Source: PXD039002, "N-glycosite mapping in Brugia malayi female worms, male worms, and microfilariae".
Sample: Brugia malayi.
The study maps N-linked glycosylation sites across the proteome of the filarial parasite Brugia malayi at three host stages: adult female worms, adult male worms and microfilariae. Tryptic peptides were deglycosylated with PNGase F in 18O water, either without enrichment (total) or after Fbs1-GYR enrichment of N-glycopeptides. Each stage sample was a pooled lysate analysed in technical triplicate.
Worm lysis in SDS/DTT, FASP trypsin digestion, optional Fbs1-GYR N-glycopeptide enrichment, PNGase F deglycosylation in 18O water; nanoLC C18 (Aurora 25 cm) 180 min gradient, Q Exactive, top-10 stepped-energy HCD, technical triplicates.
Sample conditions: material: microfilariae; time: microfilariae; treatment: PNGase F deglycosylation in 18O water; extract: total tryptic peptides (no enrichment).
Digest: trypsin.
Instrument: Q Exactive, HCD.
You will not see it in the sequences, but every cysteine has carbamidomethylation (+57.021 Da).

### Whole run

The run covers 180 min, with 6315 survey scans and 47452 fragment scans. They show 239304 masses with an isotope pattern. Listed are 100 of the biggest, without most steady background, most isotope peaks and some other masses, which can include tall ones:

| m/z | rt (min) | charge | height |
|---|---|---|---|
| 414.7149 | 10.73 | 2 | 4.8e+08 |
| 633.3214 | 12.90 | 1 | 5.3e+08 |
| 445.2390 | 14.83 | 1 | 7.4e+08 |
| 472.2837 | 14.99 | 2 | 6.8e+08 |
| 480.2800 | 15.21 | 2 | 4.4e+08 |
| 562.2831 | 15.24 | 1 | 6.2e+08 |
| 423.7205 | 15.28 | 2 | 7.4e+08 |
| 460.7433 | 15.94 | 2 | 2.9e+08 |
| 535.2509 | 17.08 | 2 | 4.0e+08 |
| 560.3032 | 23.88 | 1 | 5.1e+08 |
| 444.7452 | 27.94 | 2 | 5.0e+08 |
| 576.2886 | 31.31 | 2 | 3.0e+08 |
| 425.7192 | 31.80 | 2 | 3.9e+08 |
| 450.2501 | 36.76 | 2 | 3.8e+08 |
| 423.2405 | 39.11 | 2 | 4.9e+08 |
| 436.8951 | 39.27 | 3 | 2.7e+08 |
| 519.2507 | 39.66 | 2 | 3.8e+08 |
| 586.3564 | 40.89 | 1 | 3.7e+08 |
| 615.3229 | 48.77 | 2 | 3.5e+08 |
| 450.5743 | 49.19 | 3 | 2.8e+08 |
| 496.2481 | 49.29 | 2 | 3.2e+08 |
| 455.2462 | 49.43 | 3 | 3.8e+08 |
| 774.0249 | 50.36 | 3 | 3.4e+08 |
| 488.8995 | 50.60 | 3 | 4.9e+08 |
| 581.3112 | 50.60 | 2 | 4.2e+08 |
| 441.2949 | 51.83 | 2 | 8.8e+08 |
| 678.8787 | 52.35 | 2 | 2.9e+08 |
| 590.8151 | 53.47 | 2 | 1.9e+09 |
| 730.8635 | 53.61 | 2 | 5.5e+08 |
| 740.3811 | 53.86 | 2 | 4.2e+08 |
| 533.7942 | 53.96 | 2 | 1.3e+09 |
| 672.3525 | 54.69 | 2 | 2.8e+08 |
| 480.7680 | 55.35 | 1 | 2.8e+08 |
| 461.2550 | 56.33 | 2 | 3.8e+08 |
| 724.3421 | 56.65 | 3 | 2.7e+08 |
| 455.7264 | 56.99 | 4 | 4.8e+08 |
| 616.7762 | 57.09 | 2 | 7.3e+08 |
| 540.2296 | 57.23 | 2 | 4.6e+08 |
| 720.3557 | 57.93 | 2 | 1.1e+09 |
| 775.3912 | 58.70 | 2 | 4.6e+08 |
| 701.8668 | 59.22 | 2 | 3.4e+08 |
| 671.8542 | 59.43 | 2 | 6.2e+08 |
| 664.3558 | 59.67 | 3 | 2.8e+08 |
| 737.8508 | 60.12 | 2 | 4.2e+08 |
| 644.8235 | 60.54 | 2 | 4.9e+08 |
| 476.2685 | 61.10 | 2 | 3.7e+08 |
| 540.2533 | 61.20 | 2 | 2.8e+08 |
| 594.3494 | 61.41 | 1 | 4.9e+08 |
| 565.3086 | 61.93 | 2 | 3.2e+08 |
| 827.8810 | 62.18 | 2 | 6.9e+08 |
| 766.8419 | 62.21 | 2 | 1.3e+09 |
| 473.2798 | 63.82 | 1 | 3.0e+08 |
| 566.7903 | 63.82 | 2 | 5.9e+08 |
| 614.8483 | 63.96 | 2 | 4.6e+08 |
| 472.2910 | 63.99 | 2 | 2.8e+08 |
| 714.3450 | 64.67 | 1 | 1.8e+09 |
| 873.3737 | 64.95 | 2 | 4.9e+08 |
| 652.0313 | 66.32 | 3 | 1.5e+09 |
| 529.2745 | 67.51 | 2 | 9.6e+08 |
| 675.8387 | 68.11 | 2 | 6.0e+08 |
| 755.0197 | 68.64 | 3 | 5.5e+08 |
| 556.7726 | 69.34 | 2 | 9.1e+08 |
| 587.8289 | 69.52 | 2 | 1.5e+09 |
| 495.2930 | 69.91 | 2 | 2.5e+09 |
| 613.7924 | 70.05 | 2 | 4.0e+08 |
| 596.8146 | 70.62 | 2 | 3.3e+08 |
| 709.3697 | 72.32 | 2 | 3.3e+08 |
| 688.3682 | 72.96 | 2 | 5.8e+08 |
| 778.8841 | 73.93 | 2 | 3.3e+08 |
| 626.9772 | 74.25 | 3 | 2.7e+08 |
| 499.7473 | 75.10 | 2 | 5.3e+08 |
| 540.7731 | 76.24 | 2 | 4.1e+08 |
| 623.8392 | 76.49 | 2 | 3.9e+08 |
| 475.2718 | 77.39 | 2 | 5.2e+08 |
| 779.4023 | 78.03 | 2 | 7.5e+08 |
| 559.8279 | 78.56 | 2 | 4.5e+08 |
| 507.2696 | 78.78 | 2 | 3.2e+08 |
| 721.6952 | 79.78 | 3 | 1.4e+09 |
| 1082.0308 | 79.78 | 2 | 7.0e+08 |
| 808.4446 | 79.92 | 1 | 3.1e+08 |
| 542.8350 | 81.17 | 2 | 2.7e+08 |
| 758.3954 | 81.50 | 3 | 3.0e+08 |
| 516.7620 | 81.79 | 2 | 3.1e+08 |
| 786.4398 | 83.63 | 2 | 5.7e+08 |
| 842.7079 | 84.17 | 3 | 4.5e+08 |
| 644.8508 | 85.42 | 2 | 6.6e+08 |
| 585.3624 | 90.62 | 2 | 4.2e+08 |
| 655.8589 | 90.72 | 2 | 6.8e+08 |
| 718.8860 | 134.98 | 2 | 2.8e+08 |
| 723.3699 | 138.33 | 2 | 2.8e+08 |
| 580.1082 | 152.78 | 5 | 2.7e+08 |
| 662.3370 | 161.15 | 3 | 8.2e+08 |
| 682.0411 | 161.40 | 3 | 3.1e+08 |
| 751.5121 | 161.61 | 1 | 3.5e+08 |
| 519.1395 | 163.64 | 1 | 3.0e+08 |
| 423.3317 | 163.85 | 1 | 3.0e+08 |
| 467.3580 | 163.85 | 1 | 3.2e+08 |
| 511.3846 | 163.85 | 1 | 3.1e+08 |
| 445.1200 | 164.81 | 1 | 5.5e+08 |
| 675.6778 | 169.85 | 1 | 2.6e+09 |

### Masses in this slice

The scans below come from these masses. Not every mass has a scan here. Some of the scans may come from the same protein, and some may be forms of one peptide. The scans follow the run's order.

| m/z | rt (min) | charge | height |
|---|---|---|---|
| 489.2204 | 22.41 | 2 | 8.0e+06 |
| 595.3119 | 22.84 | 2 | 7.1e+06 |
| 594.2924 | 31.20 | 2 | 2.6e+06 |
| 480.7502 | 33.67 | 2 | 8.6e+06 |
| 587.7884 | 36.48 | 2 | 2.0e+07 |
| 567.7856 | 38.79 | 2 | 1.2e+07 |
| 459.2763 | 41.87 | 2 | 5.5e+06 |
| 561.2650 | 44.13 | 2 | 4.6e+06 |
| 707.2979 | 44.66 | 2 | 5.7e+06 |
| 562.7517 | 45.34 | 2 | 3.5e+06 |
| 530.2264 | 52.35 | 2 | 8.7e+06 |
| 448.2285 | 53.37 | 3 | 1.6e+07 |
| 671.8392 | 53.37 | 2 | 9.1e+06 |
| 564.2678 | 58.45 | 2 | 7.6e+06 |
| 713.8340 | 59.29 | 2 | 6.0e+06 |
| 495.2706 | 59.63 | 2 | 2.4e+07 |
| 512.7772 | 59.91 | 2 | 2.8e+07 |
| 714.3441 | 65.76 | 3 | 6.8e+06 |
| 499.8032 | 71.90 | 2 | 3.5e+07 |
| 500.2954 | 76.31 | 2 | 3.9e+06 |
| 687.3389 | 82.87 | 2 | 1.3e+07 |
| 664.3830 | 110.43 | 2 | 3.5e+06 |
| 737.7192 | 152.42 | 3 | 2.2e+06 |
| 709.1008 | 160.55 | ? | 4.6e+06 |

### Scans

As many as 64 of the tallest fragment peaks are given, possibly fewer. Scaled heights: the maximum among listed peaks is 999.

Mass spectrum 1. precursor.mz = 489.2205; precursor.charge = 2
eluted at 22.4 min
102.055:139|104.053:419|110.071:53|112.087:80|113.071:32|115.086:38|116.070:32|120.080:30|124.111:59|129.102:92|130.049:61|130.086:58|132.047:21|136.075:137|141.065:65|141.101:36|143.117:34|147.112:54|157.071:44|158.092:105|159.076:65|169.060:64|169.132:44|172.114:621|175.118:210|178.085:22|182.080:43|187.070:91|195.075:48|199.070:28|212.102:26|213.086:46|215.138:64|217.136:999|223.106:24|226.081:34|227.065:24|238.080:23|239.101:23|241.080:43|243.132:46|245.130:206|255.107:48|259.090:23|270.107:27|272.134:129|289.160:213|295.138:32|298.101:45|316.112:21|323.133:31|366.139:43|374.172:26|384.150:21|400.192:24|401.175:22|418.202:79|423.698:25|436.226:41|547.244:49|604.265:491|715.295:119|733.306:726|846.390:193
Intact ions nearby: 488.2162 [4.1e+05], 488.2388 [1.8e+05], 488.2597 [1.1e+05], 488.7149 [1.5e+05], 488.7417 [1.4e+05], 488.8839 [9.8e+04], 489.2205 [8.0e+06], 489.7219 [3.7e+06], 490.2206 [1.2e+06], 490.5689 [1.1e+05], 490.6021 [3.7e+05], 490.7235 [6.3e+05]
Plausible peptides:
1) MLEGEENR: 99%
Labelled peaks:
* 175.118 = y1
* 289.160 = y2
* 418.202 = y3
* 547.244 = y4
* 604.265 = y5
* 733.306 = y6
* 846.390 = y7
* 423.698 = y7²⁺
* 245.130 = b2
* 374.172 = b3
* 158.092 = y1-NH3
* 272.134 = y2-NH3
* 400.192 = y3-H2O
* 401.175 = y3-NH3
* 715.295 = y6-H2O
* 217.136 = a2
* 159.076 = int EG-CO
* 169.060 = int EG-H2O
* 187.070 = int EG
* 215.138 = int LE-CO
* 241.080 = int EE-H2O
* 243.132 = int LE
* 259.090 = int EE
* 298.101 = int EGE-H2O
* 316.112 = int EGE
* 102.055 = immonium E
* 104.053 = immonium M
* 112.087 = immonium R-NH3

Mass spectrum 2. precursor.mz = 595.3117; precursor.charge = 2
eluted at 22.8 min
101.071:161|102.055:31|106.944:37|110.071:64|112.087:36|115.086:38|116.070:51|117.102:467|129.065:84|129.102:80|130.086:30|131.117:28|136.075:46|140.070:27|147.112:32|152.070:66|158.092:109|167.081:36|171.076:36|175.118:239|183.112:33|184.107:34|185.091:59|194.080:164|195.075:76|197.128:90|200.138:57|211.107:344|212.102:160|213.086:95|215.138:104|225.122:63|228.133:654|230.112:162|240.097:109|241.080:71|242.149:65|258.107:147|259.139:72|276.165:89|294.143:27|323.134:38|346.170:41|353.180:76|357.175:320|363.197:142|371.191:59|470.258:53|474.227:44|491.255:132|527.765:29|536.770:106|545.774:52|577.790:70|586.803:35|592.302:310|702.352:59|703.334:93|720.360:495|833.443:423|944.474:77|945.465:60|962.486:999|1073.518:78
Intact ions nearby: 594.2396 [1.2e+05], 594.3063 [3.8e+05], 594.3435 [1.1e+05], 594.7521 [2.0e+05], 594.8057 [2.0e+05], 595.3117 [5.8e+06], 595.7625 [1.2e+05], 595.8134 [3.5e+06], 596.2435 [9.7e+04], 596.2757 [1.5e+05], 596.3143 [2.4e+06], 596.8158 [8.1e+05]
Plausible peptides:
1) VQEIQTQSTR: 99%
Labelled peaks:
* 175.118 = y1
* 276.165 = y2
* 363.197 = y3
* 491.255 = y4
* 592.302 = y5
* 720.360 = y6
* 833.443 = y7
* 962.486 = y8
* 545.774 = y9²⁺
* 228.133 = b2
* 357.175 = b3
* 470.258 = b4
* 158.092 = y1-NH3
* 259.139 = y2-NH3
* 346.170 = y3-NH3
* 474.227 = y4-NH3
* 702.352 = y6-H2O
* 703.334 = y6-NH3
* 944.474 = y8-H2O
* 945.465 = y8-NH3
* 1073.518 = y9-NH3
* 536.770 = y9-H2O²⁺
* 211.107 = b2-NH3
* 200.138 = a2
* 212.102 = int QT-H2O
* 230.112 = int QT
* 240.097 = int QE-H2O
* 242.149 = int IQ
* 258.107 = int QE
* 353.180 = int QEI-H2O
* 371.191 = int QEI
* 101.071 = immonium Q
* 102.055 = immonium E
* 112.087 = immonium R-NH3

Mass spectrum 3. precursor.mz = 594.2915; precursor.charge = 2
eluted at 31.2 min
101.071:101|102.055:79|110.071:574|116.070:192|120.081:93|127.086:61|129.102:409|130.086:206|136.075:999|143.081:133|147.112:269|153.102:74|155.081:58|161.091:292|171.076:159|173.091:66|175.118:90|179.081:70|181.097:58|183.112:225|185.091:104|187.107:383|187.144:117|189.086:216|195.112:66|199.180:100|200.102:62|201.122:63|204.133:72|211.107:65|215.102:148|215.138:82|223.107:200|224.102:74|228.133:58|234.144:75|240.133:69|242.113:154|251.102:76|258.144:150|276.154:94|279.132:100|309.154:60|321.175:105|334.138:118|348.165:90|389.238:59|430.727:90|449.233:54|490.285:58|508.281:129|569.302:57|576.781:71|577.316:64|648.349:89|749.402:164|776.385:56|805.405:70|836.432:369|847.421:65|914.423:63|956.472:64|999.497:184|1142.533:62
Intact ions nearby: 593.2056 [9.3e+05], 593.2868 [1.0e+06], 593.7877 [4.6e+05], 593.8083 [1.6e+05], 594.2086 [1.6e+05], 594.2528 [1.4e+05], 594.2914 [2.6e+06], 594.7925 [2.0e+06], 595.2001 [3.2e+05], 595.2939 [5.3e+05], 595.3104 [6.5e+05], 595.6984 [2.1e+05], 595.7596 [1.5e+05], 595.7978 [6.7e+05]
Plausible peptides:
1) TSYSTASTLEK: 99%
Labelled peaks:
* 147.112 = y1
* 276.154 = y2
* 389.238 = y3
* 490.285 = y4
* 577.316 = y5
* 648.349 = y6
* 749.402 = y7
* 836.432 = y8
* 999.497 = y9
* 189.086 = b2
* 129.102 = y1-H2O
* 130.086 = y1-NH3
* 258.144 = y2-H2O
* 171.076 = b2-H2O
* 334.138 = b3-H2O
* 161.091 = a2
* 102.055 = immonium E
* 136.075 = immonium Y

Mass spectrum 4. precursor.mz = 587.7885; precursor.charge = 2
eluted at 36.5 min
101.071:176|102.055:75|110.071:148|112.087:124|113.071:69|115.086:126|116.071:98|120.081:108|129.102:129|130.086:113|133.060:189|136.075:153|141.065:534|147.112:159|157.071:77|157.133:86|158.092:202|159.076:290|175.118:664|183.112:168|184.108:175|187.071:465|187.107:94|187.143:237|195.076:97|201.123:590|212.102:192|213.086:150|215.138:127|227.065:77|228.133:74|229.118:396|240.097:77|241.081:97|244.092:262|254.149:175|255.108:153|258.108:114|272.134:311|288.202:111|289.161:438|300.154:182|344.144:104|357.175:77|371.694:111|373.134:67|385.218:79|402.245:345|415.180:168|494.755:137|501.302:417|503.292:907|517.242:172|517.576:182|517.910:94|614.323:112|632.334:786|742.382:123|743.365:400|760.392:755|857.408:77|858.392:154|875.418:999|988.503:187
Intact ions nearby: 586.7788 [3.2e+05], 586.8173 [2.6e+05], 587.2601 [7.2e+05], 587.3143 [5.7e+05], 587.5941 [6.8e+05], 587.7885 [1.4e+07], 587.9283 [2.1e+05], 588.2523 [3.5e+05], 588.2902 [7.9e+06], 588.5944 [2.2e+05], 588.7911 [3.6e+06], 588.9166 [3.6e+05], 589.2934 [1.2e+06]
Plausible peptides:
1) ADLDQETLNR: 99%
Labelled peaks:
* 175.118 = y1
* 289.161 = y2
* 402.245 = y3
* 503.292 = y4
* 632.334 = y5
* 760.392 = y6
* 875.418 = y7
* 988.503 = y8
* 494.755 = y8²⁺
* 187.071 = b2
* 300.154 = b3
* 415.180 = b4
* 158.092 = y1-NH3
* 272.134 = y2-NH3
* 385.218 = y3-NH3
* 614.323 = y5-H2O
* 742.382 = y6-H2O
* 743.365 = y6-NH3
* 371.694 = y6-H2O²⁺
* 857.408 = y7-H2O
* 858.392 = y7-NH3
* 159.076 = a2
* 187.143 = int TL-CO
* 201.123 = int DL-CO
* 215.138 = int TL
* 228.133 = int LN
* 229.118 = int DL
* 240.097 = int QE-H2O
* 244.092 = int DQ
* 258.108 = int QE
* 344.144 = int DLD
* 357.175 = int LDQ
* 373.134 = int DQE
* 101.071 = immonium Q
* 102.055 = immonium E
* 112.087 = immonium R-NH3

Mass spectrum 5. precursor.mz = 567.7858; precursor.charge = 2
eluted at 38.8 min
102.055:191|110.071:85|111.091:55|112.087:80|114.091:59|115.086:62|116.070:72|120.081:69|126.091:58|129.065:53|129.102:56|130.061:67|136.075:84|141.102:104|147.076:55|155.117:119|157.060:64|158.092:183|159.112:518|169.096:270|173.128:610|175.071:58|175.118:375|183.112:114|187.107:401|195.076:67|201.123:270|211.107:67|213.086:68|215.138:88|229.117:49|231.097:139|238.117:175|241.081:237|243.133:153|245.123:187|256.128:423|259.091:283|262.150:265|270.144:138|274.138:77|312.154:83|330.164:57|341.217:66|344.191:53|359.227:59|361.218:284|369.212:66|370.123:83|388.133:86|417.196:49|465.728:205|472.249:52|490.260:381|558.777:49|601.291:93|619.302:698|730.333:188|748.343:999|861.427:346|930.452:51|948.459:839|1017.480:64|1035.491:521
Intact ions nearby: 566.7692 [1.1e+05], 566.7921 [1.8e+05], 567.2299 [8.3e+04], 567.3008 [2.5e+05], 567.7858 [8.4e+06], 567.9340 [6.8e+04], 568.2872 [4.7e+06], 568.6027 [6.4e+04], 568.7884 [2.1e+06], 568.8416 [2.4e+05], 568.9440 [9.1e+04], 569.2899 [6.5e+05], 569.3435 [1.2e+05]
Plausible peptides:
1) VSSLEEEVSR: 99%
Labelled peaks:
* 175.118 = y1
* 262.150 = y2
* 361.218 = y3
* 490.260 = y4
* 619.302 = y5
* 748.343 = y6
* 861.427 = y7
* 948.459 = y8
* 1035.491 = y9
* 187.107 = b2
* 274.138 = b3
* 158.092 = y1-NH3
* 245.123 = y2-NH3
* 344.191 = y3-NH3
* 472.249 = y4-H2O
* 601.291 = y5-H2O
* 730.333 = y6-H2O
* 930.452 = y8-H2O
* 465.728 = y8-H2O²⁺
* 1017.480 = y9-H2O
* 169.096 = b2-H2O
* 256.128 = b3-H2O
* 369.212 = b4-H2O
* 159.112 = a2
* 558.777 = precursor-H2O²⁺
* 147.076 = int SS-CO
* 157.060 = int SS-H2O
* 173.128 = int SL-CO
* 175.071 = int SS
* 183.112 = int SL-H2O
* 201.123 = int SL
* 211.107 = int EV-H2O
* 215.138 = int LE-CO
* 229.117 = int EV
* 231.097 = int EE-CO
* 241.081 = int EE-H2O
* 243.133 = int LE
* 259.091 = int EE
* 312.154 = int SLE-H2O
* 330.164 = int SLE
* 370.123 = int EEE-H2O
* 388.133 = int EEE
* 417.196 = int SSLE
* 102.055 = immonium E
* 112.087 = immonium R-NH3

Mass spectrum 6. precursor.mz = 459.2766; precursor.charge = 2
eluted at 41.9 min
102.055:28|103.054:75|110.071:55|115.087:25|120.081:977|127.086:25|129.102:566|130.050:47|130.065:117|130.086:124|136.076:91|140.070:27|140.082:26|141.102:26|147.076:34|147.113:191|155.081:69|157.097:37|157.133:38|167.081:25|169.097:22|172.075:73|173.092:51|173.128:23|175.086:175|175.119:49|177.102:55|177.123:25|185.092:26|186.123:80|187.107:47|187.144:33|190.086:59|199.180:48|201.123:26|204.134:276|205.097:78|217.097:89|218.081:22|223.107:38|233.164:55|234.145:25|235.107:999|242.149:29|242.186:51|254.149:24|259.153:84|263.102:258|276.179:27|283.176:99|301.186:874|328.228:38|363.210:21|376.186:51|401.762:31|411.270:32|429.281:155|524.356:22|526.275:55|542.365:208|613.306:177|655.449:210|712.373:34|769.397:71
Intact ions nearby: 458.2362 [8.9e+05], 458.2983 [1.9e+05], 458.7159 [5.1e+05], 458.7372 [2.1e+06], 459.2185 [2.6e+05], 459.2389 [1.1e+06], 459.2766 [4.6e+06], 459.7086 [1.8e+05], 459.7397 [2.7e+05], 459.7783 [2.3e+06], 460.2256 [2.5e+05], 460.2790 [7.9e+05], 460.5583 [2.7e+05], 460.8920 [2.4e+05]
Plausible peptides:
1) DFILKPGK: 99%
Labelled peaks:
* 147.113 = y1
* 204.134 = y2
* 301.186 = y3
* 429.281 = y4
* 542.365 = y5
* 655.449 = y6
* 328.228 = y6²⁺
* 401.762 = y7²⁺
* 263.102 = b2
* 376.186 = b3
* 129.102 = y1-H2O
* 130.086 = y1-NH3
* 186.123 = y2-H2O
* 187.107 = y2-NH3
* 283.176 = y3-H2O
* 411.270 = y4-H2O
* 235.107 = a2
* 127.086 = int PG-CO
* 155.081 = int PG
* 242.186 = int LK
* 120.081 = immonium F

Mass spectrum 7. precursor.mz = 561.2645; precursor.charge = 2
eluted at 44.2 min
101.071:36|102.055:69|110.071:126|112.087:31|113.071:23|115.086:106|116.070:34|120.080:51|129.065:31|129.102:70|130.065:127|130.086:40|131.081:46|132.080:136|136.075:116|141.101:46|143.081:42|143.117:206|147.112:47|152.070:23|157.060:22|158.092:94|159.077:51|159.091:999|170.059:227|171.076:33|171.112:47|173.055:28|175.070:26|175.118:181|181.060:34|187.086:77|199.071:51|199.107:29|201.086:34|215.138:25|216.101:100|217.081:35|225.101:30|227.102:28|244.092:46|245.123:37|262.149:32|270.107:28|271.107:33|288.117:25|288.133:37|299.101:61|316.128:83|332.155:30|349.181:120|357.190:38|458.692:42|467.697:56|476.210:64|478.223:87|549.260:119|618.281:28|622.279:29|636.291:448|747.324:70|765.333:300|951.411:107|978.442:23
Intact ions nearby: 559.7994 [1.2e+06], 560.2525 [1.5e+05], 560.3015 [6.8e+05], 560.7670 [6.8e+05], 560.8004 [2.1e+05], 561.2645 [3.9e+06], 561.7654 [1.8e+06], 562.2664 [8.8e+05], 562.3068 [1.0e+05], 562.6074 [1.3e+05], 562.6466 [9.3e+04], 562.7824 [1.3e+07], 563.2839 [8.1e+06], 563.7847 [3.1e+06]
Plausible peptides:
1) GLWESAESSR: 99%
Labelled peaks:
* 175.118 = y1
* 262.149 = y2
* 349.181 = y3
* 478.223 = y4
* 549.260 = y5
* 636.291 = y6
* 765.333 = y7
* 951.411 = y8
* 476.210 = y8²⁺
* 171.112 = b2
* 357.190 = b3
* 158.092 = y1-NH3
* 245.123 = y2-NH3
* 332.155 = y3-NH3
* 618.281 = y6-H2O
* 747.324 = y7-H2O
* 467.697 = y8-NH3²⁺
* 143.117 = a2
* 131.081 = int SA-CO
* 157.060 = int SS-H2O
* 159.077 = int SA
* 175.070 = int SS
* 199.071 = int ES-H2O
* 201.086 = int AE
* 217.081 = int ES
* 270.107 = int ESA-H2O
* 288.117 = int ESA
* 288.133 = int WE-CO
* 316.128 = int WE
* 102.055 = immonium E
* 112.087 = immonium R-NH3
* 159.091 = immonium W

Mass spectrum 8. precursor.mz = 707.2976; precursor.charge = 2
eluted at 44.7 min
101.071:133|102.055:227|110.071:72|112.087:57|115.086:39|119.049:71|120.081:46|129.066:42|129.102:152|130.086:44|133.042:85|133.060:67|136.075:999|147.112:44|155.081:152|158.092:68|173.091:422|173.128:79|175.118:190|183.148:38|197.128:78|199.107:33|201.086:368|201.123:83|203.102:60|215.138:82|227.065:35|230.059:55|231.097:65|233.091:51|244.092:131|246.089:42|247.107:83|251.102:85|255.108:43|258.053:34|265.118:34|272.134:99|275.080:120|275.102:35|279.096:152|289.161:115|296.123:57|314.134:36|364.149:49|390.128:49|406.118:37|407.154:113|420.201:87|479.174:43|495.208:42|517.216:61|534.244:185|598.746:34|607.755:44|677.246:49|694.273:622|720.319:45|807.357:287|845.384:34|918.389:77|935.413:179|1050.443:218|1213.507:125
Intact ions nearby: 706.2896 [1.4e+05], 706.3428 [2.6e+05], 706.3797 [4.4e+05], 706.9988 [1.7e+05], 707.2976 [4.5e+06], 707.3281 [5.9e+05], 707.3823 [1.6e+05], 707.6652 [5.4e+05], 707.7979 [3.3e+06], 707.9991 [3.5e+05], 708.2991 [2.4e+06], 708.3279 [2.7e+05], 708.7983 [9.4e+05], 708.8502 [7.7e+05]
Plausible peptides:
1) AEYDQICNMNR: 99%
Labelled peaks:
* 175.118 = y1
* 289.161 = y2
* 420.201 = y3
* 534.244 = y4
* 694.273 = y5
* 807.357 = y6
* 935.413 = y7
* 1050.443 = y8
* 1213.507 = y9
* 201.086 = b2
* 364.149 = b3
* 479.174 = b4
* 720.319 = b6
* 158.092 = y1-NH3
* 272.134 = y2-NH3
* 517.216 = y4-NH3
* 677.246 = y5-NH3
* 918.389 = y7-NH3
* 598.746 = y9-NH3²⁺
* 173.091 = a2
* 244.092 = int DQ
* 246.089 = int NM
* 251.102 = int YD-CO
* 275.080 = int CN
* 279.096 = int YD
* 406.118 = int CNM
* 407.154 = int YDQ
* 101.071 = immonium Q
* 102.055 = immonium E
* 112.087 = immonium R-NH3
* 133.042 = immonium C(cam)
* 136.075 = immonium Y

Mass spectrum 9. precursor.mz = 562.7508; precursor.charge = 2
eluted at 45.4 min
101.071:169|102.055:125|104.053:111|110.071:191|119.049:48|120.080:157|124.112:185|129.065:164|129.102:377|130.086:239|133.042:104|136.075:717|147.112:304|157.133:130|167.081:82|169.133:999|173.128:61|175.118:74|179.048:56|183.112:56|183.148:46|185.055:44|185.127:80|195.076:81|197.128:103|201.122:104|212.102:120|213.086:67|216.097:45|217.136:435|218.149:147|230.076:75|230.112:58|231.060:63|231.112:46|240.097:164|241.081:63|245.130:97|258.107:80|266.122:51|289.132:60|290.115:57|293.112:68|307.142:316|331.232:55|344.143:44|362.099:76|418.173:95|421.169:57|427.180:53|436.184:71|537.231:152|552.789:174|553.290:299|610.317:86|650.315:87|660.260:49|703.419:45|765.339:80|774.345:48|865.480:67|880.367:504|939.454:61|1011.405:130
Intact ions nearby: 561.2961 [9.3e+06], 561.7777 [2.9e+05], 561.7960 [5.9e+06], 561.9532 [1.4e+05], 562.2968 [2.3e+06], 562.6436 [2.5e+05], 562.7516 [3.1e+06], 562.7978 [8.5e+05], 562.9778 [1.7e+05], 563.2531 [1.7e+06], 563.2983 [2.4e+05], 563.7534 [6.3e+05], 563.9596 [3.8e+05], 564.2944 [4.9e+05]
Plausible peptides:
1) LMDDLTECK: 99%
Labelled peaks:
* 147.112 = y1
* 307.142 = y2
* 436.184 = y3
* 537.231 = y4
* 650.315 = y5
* 765.339 = y6
* 880.367 = y7
* 1011.405 = y8
* 245.130 = b2
* 129.102 = y1-H2O
* 130.086 = y1-NH3
* 289.132 = y2-H2O
* 290.115 = y2-NH3
* 418.173 = y3-H2O
* 217.136 = a2
* 344.143 = int DDL
* 362.099 = int MDD
* 102.055 = immonium E
* 104.053 = immonium M
* 133.042 = immonium C(cam)

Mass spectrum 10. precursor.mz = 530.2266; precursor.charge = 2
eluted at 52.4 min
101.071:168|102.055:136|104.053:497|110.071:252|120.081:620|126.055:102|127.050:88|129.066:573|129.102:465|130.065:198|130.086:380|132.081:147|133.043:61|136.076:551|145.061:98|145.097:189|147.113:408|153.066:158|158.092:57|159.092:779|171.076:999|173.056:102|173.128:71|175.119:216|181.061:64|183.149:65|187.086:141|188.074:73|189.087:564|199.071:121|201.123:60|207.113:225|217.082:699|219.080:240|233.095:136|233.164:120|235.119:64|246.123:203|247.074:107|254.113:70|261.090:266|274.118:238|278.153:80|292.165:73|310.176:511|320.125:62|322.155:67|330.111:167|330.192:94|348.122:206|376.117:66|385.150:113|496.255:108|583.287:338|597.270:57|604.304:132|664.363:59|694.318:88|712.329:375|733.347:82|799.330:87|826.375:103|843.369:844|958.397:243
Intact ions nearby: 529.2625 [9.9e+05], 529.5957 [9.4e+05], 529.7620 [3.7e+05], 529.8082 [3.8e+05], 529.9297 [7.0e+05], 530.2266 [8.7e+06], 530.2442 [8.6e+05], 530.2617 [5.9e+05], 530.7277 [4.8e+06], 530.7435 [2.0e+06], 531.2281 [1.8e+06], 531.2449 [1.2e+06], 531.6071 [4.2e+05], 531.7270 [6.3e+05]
Plausible peptides:
1) TDMESWYK: 99%
Labelled peaks:
* 147.113 = y1
* 310.176 = y2
* 496.255 = y3
* 583.287 = y4
* 712.329 = y5
* 843.369 = y6
* 958.397 = y7
* 217.082 = b2
* 348.122 = b3
* 129.102 = y1-H2O
* 130.086 = y1-NH3
* 292.165 = y2-H2O
* 694.318 = y5-H2O
* 199.071 = b2-H2O
* 330.111 = b3-H2O
* 189.087 = a2
* 320.125 = a3
* 219.080 = int DM-CO
* 233.095 = int ME-CO
* 246.123 = int SW-CO
* 247.074 = int DM
* 261.090 = int ME
* 274.118 = int SW
* 376.117 = int DME
* 102.055 = immonium E
* 104.053 = immonium M
* 136.076 = immonium Y
* 159.092 = immonium W

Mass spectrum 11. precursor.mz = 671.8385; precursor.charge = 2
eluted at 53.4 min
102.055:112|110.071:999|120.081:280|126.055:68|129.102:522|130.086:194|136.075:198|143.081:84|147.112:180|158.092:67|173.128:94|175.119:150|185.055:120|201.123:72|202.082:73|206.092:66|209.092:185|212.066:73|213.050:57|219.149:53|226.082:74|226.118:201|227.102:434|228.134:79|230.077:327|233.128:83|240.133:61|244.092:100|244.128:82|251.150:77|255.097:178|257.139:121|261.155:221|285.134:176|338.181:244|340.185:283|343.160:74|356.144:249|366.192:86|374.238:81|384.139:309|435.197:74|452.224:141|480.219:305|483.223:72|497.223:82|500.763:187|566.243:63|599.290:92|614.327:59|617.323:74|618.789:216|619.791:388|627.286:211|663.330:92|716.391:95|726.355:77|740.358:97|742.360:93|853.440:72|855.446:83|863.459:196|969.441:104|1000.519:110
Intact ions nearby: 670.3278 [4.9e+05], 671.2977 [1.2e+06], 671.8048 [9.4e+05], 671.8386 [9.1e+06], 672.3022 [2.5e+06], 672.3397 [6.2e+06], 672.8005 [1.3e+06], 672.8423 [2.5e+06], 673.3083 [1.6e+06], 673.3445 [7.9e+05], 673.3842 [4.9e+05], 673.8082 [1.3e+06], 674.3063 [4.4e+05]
Plausible peptides:
1) DNLHFVNELNK: 99%
Labelled peaks:
* 147.112 = y1
* 261.155 = y2
* 374.238 = y3
* 617.323 = y5
* 716.391 = y6
* 863.459 = y7
* 1000.519 = y8
* 500.763 = y8²⁺
* 614.327 = y10²⁺
* 230.077 = b2
* 343.160 = b3
* 480.219 = b4
* 627.286 = b5
* 726.355 = b6
* 969.441 = b8
* 129.102 = y1-H2O
* 130.086 = y1-NH3
* 244.128 = y2-NH3
* 212.066 = b2-H2O
* 213.050 = b2-NH3
* 202.082 = a2
* 452.224 = a4
* 599.290 = a5
* 663.330 = precursor-NH3²⁺
* 226.082 = int NE-H2O
* 228.134 = int NL
* 244.092 = int NE
* 251.150 = int LH
* 257.139 = int HF-CO
* 285.134 = int HF
* 102.055 = immonium E
* 110.071 = immonium H
* 120.081 = immonium F

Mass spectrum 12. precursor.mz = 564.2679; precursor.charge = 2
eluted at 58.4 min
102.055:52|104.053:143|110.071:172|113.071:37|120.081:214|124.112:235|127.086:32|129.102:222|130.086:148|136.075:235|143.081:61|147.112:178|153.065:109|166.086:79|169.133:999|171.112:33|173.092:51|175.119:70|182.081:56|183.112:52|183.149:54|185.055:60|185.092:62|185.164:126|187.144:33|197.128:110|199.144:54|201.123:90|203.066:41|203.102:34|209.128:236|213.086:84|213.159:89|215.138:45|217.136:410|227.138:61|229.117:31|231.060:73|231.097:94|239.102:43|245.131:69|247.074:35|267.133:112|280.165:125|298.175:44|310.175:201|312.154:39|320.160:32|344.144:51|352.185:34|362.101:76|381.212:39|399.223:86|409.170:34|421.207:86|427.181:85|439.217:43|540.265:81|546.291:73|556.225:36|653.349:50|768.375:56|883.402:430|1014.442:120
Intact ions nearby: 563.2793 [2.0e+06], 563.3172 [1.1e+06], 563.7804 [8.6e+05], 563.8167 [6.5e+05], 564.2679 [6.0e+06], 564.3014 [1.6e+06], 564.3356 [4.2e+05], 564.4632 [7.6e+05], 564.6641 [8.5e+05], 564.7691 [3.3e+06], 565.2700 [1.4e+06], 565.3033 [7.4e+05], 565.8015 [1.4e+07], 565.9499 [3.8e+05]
Plausible peptides:
1) LMDDLTEYK: 99%
Labelled peaks:
* 147.112 = y1
* 310.175 = y2
* 439.217 = y3
* 540.265 = y4
* 653.349 = y5
* 768.375 = y6
* 883.402 = y7
* 1014.442 = y8
* 245.131 = b2
* 129.102 = y1-H2O
* 130.086 = y1-NH3
* 421.207 = y3-H2O
* 217.136 = a2
* 344.144 = int DDL
* 362.101 = int MDD
* 102.055 = immonium E
* 104.053 = immonium M
* 136.075 = immonium Y

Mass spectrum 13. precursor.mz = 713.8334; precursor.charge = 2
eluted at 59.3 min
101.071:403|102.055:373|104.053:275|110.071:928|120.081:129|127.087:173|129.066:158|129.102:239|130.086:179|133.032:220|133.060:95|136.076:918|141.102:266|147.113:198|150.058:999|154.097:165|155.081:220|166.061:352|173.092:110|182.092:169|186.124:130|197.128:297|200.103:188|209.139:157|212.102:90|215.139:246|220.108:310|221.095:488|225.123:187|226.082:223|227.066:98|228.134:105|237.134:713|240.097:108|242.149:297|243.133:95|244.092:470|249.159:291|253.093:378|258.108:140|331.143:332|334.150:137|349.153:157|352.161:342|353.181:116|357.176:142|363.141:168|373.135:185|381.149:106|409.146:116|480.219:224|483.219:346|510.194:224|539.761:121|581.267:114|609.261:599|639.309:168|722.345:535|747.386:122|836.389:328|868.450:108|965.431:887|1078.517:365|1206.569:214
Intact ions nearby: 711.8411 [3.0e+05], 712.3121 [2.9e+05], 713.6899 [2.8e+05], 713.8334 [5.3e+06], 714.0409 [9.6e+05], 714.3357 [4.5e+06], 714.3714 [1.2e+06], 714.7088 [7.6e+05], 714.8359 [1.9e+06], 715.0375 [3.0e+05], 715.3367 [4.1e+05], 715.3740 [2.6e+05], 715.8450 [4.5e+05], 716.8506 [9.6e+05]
Plausible peptides:
1) VHDQEINELQAM: 99%
Labelled peaks:
* 150.058 = y1
* 221.095 = y2
* 349.153 = y3
* 237.134 = b2
* 352.161 = b3
* 480.219 = b4
* 609.261 = b5
* 722.345 = b6
* 836.389 = b7
* 965.431 = b8
* 483.219 = b8²⁺
* 1078.517 = b9
* 539.761 = b9²⁺
* 1206.569 = b10
* 639.309 = b11²⁺
* 331.143 = y3-H2O
* 334.150 = b3-H2O
* 209.139 = a2
* 581.267 = a5
* 200.103 = int QA
* 215.139 = int EI-CO
* 225.123 = int EI-H2O
* 228.134 = int IN
* 240.097 = int QE-H2O
* 242.149 = int LQ
* 243.133 = int EI
* 244.092 = int DQ
* 253.093 = int HD
* 258.108 = int QE
* 357.176 = int EIN
* 373.135 = int DQE
* 381.149 = int HDQ
* 510.194 = int HDQE
* 101.071 = immonium Q
* 102.055 = immonium E
* 104.053 = immonium M
* 110.071 = immonium H

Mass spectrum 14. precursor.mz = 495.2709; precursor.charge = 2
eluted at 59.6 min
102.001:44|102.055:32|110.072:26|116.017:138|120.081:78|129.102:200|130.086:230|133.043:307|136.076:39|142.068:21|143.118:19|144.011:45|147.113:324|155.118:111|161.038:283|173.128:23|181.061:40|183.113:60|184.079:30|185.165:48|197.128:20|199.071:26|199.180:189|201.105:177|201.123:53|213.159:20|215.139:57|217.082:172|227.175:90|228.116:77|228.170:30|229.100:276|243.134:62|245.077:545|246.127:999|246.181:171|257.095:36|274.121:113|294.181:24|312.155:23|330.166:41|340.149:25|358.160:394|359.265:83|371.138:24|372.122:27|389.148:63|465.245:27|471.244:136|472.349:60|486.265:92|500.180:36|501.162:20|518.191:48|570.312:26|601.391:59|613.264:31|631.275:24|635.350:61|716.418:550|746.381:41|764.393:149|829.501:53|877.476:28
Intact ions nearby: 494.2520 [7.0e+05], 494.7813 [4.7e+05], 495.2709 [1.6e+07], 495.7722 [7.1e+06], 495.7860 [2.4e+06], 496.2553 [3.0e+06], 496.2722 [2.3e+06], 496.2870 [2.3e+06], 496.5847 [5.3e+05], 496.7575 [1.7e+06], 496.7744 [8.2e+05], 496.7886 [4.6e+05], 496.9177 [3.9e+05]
Plausible peptides:
1) CIDELLVK: 99%
Labelled peaks:
* 147.113 = y1
* 246.181 = y2
* 359.265 = y3
* 472.349 = y4
* 601.391 = y5
* 716.418 = y6
* 829.501 = y7
* 274.121 = b2
* 389.148 = b3
* 518.191 = b4
* 631.275 = b5
* 129.102 = y1-H2O
* 130.086 = y1-NH3
* 228.170 = y2-H2O
* 371.138 = b3-H2O
* 500.180 = b4-H2O
* 613.264 = b5-H2O
* 133.043 = a1
* 246.127 = a2
* 486.265 = precursor-H2O²⁺
* 185.165 = int LV-CO
* 213.159 = int LV
* 215.139 = int EL-CO
* 217.082 = int DE-CO
* 243.134 = int EL
* 245.077 = int DE
* 340.149 = int IDE-H2O
* 358.160 = int IDE
* 471.244 = int IDEL
* 102.055 = immonium E
Looks chimeric with: IIEGLGNFK, charge 2, m/z 495.79; its peaks: b2 227.175, y2 294.181, y4 465.245, y6 635.350, y7 764.393, y8 877.476

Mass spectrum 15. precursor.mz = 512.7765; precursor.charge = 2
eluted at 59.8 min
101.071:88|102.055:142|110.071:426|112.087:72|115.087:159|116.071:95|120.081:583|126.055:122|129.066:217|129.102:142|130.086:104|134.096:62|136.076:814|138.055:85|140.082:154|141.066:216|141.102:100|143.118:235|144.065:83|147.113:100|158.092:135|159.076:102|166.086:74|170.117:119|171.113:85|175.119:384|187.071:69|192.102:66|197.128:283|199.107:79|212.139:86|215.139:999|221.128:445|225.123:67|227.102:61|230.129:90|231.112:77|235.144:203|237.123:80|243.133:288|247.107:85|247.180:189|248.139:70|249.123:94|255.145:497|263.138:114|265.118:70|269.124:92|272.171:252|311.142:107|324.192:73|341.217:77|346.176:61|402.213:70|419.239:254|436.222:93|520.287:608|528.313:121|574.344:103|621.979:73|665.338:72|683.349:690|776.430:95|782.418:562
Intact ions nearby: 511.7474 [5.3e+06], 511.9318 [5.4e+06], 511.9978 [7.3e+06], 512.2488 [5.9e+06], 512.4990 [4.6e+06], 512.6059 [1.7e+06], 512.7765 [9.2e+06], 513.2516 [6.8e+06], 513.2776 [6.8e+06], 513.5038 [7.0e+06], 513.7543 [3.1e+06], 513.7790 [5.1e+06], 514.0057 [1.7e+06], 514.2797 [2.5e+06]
Plausible peptides:
1) EIVYTFPR: 99%
Labelled peaks:
* 175.119 = y1
* 272.171 = y2
* 419.239 = y3
* 520.287 = y4
* 683.349 = y5
* 782.418 = y6
* 243.133 = b2
* 158.092 = y1-NH3
* 255.145 = y2-NH3
* 402.213 = y3-NH3
* 665.338 = y5-H2O
* 225.123 = b2-H2O
* 324.192 = b3-H2O
* 102.055 = a1
* 215.139 = a2
* 221.128 = int TF-CO
* 231.112 = int TF-H2O
* 235.144 = int VY-CO
* 237.123 = int YT-CO
* 247.107 = int YT-H2O
* 249.123 = int TF
* 263.138 = int VY
* 265.118 = int YT
* 346.176 = int TFP
* 112.087 = immonium R-NH3
* 120.081 = immonium F
* 136.076 = immonium Y

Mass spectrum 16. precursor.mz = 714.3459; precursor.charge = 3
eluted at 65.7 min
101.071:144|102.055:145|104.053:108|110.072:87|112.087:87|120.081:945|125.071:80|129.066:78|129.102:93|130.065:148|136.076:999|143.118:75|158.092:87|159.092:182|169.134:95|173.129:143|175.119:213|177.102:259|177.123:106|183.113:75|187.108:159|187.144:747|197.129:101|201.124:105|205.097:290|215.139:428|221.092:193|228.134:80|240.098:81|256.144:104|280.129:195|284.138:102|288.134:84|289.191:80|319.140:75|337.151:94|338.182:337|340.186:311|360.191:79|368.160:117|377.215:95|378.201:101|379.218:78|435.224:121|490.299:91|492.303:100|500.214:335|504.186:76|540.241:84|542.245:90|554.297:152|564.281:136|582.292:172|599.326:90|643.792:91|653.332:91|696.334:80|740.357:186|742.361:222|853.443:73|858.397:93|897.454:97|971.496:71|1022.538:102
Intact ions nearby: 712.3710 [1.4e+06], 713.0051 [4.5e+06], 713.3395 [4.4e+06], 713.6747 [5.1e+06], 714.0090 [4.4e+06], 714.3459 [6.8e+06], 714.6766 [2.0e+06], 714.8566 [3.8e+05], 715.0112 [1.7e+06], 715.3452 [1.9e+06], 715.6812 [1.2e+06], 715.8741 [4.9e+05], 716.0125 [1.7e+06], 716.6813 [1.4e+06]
Plausible peptides:
1) GGSGAIRPSNMEEISISDYR isolated at M+2: 90%
Labelled peaks:
* 175.119 = y1
* 338.182 = y2
* 540.241 = y4
* 653.332 = y5
* 740.357 = y6
* 853.443 = y7
* 599.326 = b7
* 897.454 = b10
* 643.792 = b13²⁺
* 158.092 = y1-NH3
* 102.055 = immonium E
* 104.053 = immonium M
* 112.087 = immonium R-NH3
* 136.076 = immonium Y

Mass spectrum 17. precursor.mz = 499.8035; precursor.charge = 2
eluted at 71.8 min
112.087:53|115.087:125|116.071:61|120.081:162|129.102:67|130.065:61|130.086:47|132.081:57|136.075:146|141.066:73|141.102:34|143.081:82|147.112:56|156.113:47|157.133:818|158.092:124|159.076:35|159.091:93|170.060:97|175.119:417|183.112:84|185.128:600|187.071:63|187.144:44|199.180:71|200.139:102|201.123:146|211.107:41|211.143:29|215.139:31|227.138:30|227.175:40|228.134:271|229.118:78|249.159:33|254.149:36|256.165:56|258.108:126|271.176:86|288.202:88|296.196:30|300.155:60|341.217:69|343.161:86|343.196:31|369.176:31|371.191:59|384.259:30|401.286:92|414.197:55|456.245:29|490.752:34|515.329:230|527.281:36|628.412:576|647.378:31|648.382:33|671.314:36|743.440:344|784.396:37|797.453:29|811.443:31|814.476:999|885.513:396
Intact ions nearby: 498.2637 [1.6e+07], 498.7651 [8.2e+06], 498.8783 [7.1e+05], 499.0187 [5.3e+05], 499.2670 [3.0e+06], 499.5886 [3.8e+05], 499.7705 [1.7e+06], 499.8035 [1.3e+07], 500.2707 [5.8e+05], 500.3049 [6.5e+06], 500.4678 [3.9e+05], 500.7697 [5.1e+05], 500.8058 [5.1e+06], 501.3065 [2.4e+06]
Plausible peptides:
1) LAADLNLLR: 99%
Labelled peaks:
* 175.119 = y1
* 288.202 = y2
* 401.286 = y3
* 515.329 = y4
* 628.412 = y5
* 743.440 = y6
* 814.476 = y7
* 885.513 = y8
* 185.128 = b2
* 256.165 = b3
* 371.191 = b4
* 158.092 = y1-NH3
* 271.176 = y2-NH3
* 384.259 = y3-NH3
* 797.453 = y7-NH3
* 157.133 = a2
* 343.196 = a4
* 115.087 = int AA-CO
* 143.081 = int AA
* 159.076 = int AD-CO
* 187.071 = int AD
* 199.180 = int LL-CO
* 200.139 = int LN-CO
* 201.123 = int DL-CO
* 227.175 = int LL
* 228.134 = int LN
* 229.118 = int DL
* 258.108 = int AAD
* 300.155 = int ADL
* 341.217 = int LNL
* 343.161 = int DLN
* 414.197 = int ADLN
* 456.245 = int DLNL
* 112.087 = immonium R-NH3

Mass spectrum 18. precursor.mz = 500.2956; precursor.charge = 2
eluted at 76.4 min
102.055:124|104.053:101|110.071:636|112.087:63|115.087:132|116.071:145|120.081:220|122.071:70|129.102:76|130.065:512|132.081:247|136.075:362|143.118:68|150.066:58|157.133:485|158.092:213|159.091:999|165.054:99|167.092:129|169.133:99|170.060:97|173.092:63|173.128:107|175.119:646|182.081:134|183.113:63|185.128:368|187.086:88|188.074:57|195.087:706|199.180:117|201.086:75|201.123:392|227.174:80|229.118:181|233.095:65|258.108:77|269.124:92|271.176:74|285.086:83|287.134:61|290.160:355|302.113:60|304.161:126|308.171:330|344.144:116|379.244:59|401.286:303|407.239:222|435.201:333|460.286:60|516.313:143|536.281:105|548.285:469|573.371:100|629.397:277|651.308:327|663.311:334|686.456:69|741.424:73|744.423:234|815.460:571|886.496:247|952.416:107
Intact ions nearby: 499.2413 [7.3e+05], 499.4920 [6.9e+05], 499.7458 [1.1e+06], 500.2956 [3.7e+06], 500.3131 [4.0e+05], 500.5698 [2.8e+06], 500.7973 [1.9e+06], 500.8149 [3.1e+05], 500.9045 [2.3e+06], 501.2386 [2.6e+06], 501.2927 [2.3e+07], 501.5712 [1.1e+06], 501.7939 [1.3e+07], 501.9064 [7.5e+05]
Plausible peptides:
1) LAADLDLLR: 99%
Labelled peaks:
* 175.119 = y1
* 401.286 = y3
* 516.313 = y4
* 629.397 = y5
* 744.423 = y6
* 815.460 = y7
* 886.496 = y8
* 185.128 = b2
* 158.092 = y1-NH3
* 271.176 = y2-NH3
* 157.133 = a2
* 258.108 = int AAD
* 344.144 = int DLD
* 112.087 = immonium R-NH3
Looks chimeric with: HGIVEDWDLMER, charge 3, m/z 500.57; its peaks: b2 195.087, y2 304.161, b3 308.171, b4 407.239, y3 435.201, b5 536.281, y4 548.285, b6 651.308, y5 663.311, b8 952.416

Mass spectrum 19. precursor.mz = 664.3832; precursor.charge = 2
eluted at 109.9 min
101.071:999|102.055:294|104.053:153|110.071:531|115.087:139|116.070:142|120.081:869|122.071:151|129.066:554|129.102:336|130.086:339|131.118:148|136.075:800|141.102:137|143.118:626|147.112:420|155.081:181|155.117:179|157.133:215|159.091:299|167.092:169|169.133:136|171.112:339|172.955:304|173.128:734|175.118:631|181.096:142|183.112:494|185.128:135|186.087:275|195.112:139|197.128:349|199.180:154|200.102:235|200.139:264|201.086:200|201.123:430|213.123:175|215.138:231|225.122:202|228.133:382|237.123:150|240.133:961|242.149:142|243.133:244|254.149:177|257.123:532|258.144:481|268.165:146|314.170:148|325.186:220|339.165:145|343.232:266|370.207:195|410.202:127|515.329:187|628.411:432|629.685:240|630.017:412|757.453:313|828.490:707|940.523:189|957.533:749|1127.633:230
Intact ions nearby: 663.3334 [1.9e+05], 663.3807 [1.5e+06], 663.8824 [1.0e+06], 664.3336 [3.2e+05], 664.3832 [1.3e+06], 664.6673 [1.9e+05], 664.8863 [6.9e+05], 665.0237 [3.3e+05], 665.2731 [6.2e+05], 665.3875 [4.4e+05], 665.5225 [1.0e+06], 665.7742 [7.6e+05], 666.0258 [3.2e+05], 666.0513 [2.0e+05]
Plausible peptides:
1) LSGLEAEINLLR: 99%
Labelled peaks:
* 175.118 = y1
* 515.329 = y4
* 628.411 = y5
* 757.453 = y6
* 828.490 = y7
* 957.533 = y8
* 1127.633 = y10
* 201.123 = b2
* 258.144 = b3
* 183.112 = b2-H2O
* 240.133 = b3-H2O
* 173.128 = a2
* 314.170 = int LEA
* 102.055 = immonium E

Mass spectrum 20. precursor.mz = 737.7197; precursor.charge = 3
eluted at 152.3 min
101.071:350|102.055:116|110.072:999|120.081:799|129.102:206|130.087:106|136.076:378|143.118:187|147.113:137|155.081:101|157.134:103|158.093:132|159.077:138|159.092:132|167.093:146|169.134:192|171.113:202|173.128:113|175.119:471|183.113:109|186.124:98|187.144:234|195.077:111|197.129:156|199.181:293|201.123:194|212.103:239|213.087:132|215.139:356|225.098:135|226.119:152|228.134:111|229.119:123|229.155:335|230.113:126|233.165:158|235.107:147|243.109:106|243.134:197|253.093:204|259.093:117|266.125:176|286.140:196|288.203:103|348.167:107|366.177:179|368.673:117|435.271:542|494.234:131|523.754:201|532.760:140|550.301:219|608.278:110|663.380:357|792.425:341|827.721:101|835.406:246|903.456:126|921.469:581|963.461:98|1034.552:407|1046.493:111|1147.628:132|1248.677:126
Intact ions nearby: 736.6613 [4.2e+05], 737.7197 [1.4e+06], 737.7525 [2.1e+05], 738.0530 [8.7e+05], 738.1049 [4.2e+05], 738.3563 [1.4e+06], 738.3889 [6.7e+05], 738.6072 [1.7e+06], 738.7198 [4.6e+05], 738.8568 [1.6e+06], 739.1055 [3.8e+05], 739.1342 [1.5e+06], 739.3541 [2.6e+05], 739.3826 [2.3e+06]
Plausible peptides:
1) IDHQNQVQTLLEEIDFIR: 99%
Labelled peaks:
* 175.119 = y1
* 288.203 = y2
* 435.271 = y3
* 550.301 = y4
* 663.380 = y5
* 792.425 = y6
* 921.469 = y7
* 1034.552 = y8
* 1147.628 = y9
* 1248.677 = y10
* 229.119 = b2
* 366.177 = b3
* 494.234 = b4
* 608.278 = b5
* 368.673 = b6²⁺
* 835.406 = b7
* 963.461 = b8
* 532.760 = b9²⁺
* 158.093 = y1-NH3
* 903.456 = y7-H2O
* 348.167 = b3-H2O
* 1046.493 = b9-H2O
* 523.754 = b9-H2O²⁺
* 201.123 = a2
* 187.144 = int TL-CO
* 197.129 = int TL-H2O
* 212.103 = int QT-H2O
* 215.139 = int TL
* 225.098 = int DH-CO
* 228.134 = int QV
* 230.113 = int QT
* 243.109 = int QN
* 243.134 = int LE
* 253.093 = int DH
* 259.093 = int EE
* 266.125 = int HQ
* 101.071 = immonium Q
* 102.055 = immonium E
* 110.072 = immonium H
* 120.081 = immonium F

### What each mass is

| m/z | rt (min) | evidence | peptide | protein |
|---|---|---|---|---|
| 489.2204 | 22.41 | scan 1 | MLEGEENR | Uncharacterized protein (A0A4E9F1V6) |
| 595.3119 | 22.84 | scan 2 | VQEIQTQSTR | Uncharacterized protein (A0A4E9F1V6) |
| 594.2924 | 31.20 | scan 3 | TSYSTASTLEK | Uncharacterized protein (A0A4E9F1V6) |
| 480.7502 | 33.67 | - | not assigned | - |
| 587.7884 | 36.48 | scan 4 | ADLDQETLNR | Uncharacterized protein (A0A4E9F1V6) |
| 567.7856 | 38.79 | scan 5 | VSSLEEEVSR | Uncharacterized protein (A0A4E9F1V6) |
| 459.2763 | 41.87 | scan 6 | DFILKPGK | Uncharacterized protein (A0A4E9F1V6) |
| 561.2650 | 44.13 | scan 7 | GLWESAESSR | Uncharacterized protein (A0A4E9F1V6) |
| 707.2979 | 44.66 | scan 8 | AEYDQICNMNR | Uncharacterized protein (A0A4E9F1V6) |
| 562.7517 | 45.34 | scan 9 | LMDDLTECK | Uncharacterized protein (A0A4E9F1V6) |
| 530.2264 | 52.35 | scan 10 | TDMESWYK | Uncharacterized protein (A0A4E9F1V6) |
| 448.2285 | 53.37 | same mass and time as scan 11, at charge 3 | DNLHFVNELNK | Uncharacterized protein (A0A4E9F1V6) |
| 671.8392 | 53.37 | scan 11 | DNLHFVNELNK | Uncharacterized protein (A0A4E9F1V6) |
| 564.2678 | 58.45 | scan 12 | LMDDLTEYK | a variant or close relative of Uncharacterized protein (A0A4E9F1V6) |
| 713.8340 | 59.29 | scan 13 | VHDQEINELQAM | Uncharacterized protein (A0A4E9F1V6) |
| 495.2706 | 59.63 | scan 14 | CIDELLVK | Uncharacterized protein (A0A4E9F1V6) |
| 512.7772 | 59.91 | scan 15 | EIVYTFPR | Uncharacterized protein (A0A4E9F1V6) |
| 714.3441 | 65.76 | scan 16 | GGSGAIRPSNMEEISISDYR isolated at M+2 | Uncharacterized protein (A0A4E9F1V6) |
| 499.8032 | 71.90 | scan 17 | LAADLNLLR | Uncharacterized protein (A0A4E9F1V6) |
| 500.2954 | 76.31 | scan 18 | LAADLDLLR | Uncharacterized protein (A0A4E9F1V6) (or a close relative) |
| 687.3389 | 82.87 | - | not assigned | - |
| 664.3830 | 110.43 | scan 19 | LSGLEAEINLLR | Uncharacterized protein (A0A4E9F1V6) |
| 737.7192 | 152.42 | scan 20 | IDHQNQVQTLLEEIDFIR | a variant or close relative of Uncharacterized protein (A0A4E9F1V6) |
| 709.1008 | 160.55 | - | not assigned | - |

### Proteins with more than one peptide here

- Scans 1, 2, 3, 4, 5, 6, 7, 8, 9, 10, 11, 12, 13, 14, 15, 16, 17, 18, 19 and 20: 20 peptides of Uncharacterized protein (Bm12386, A0A4E9F1V6) or of its close relatives.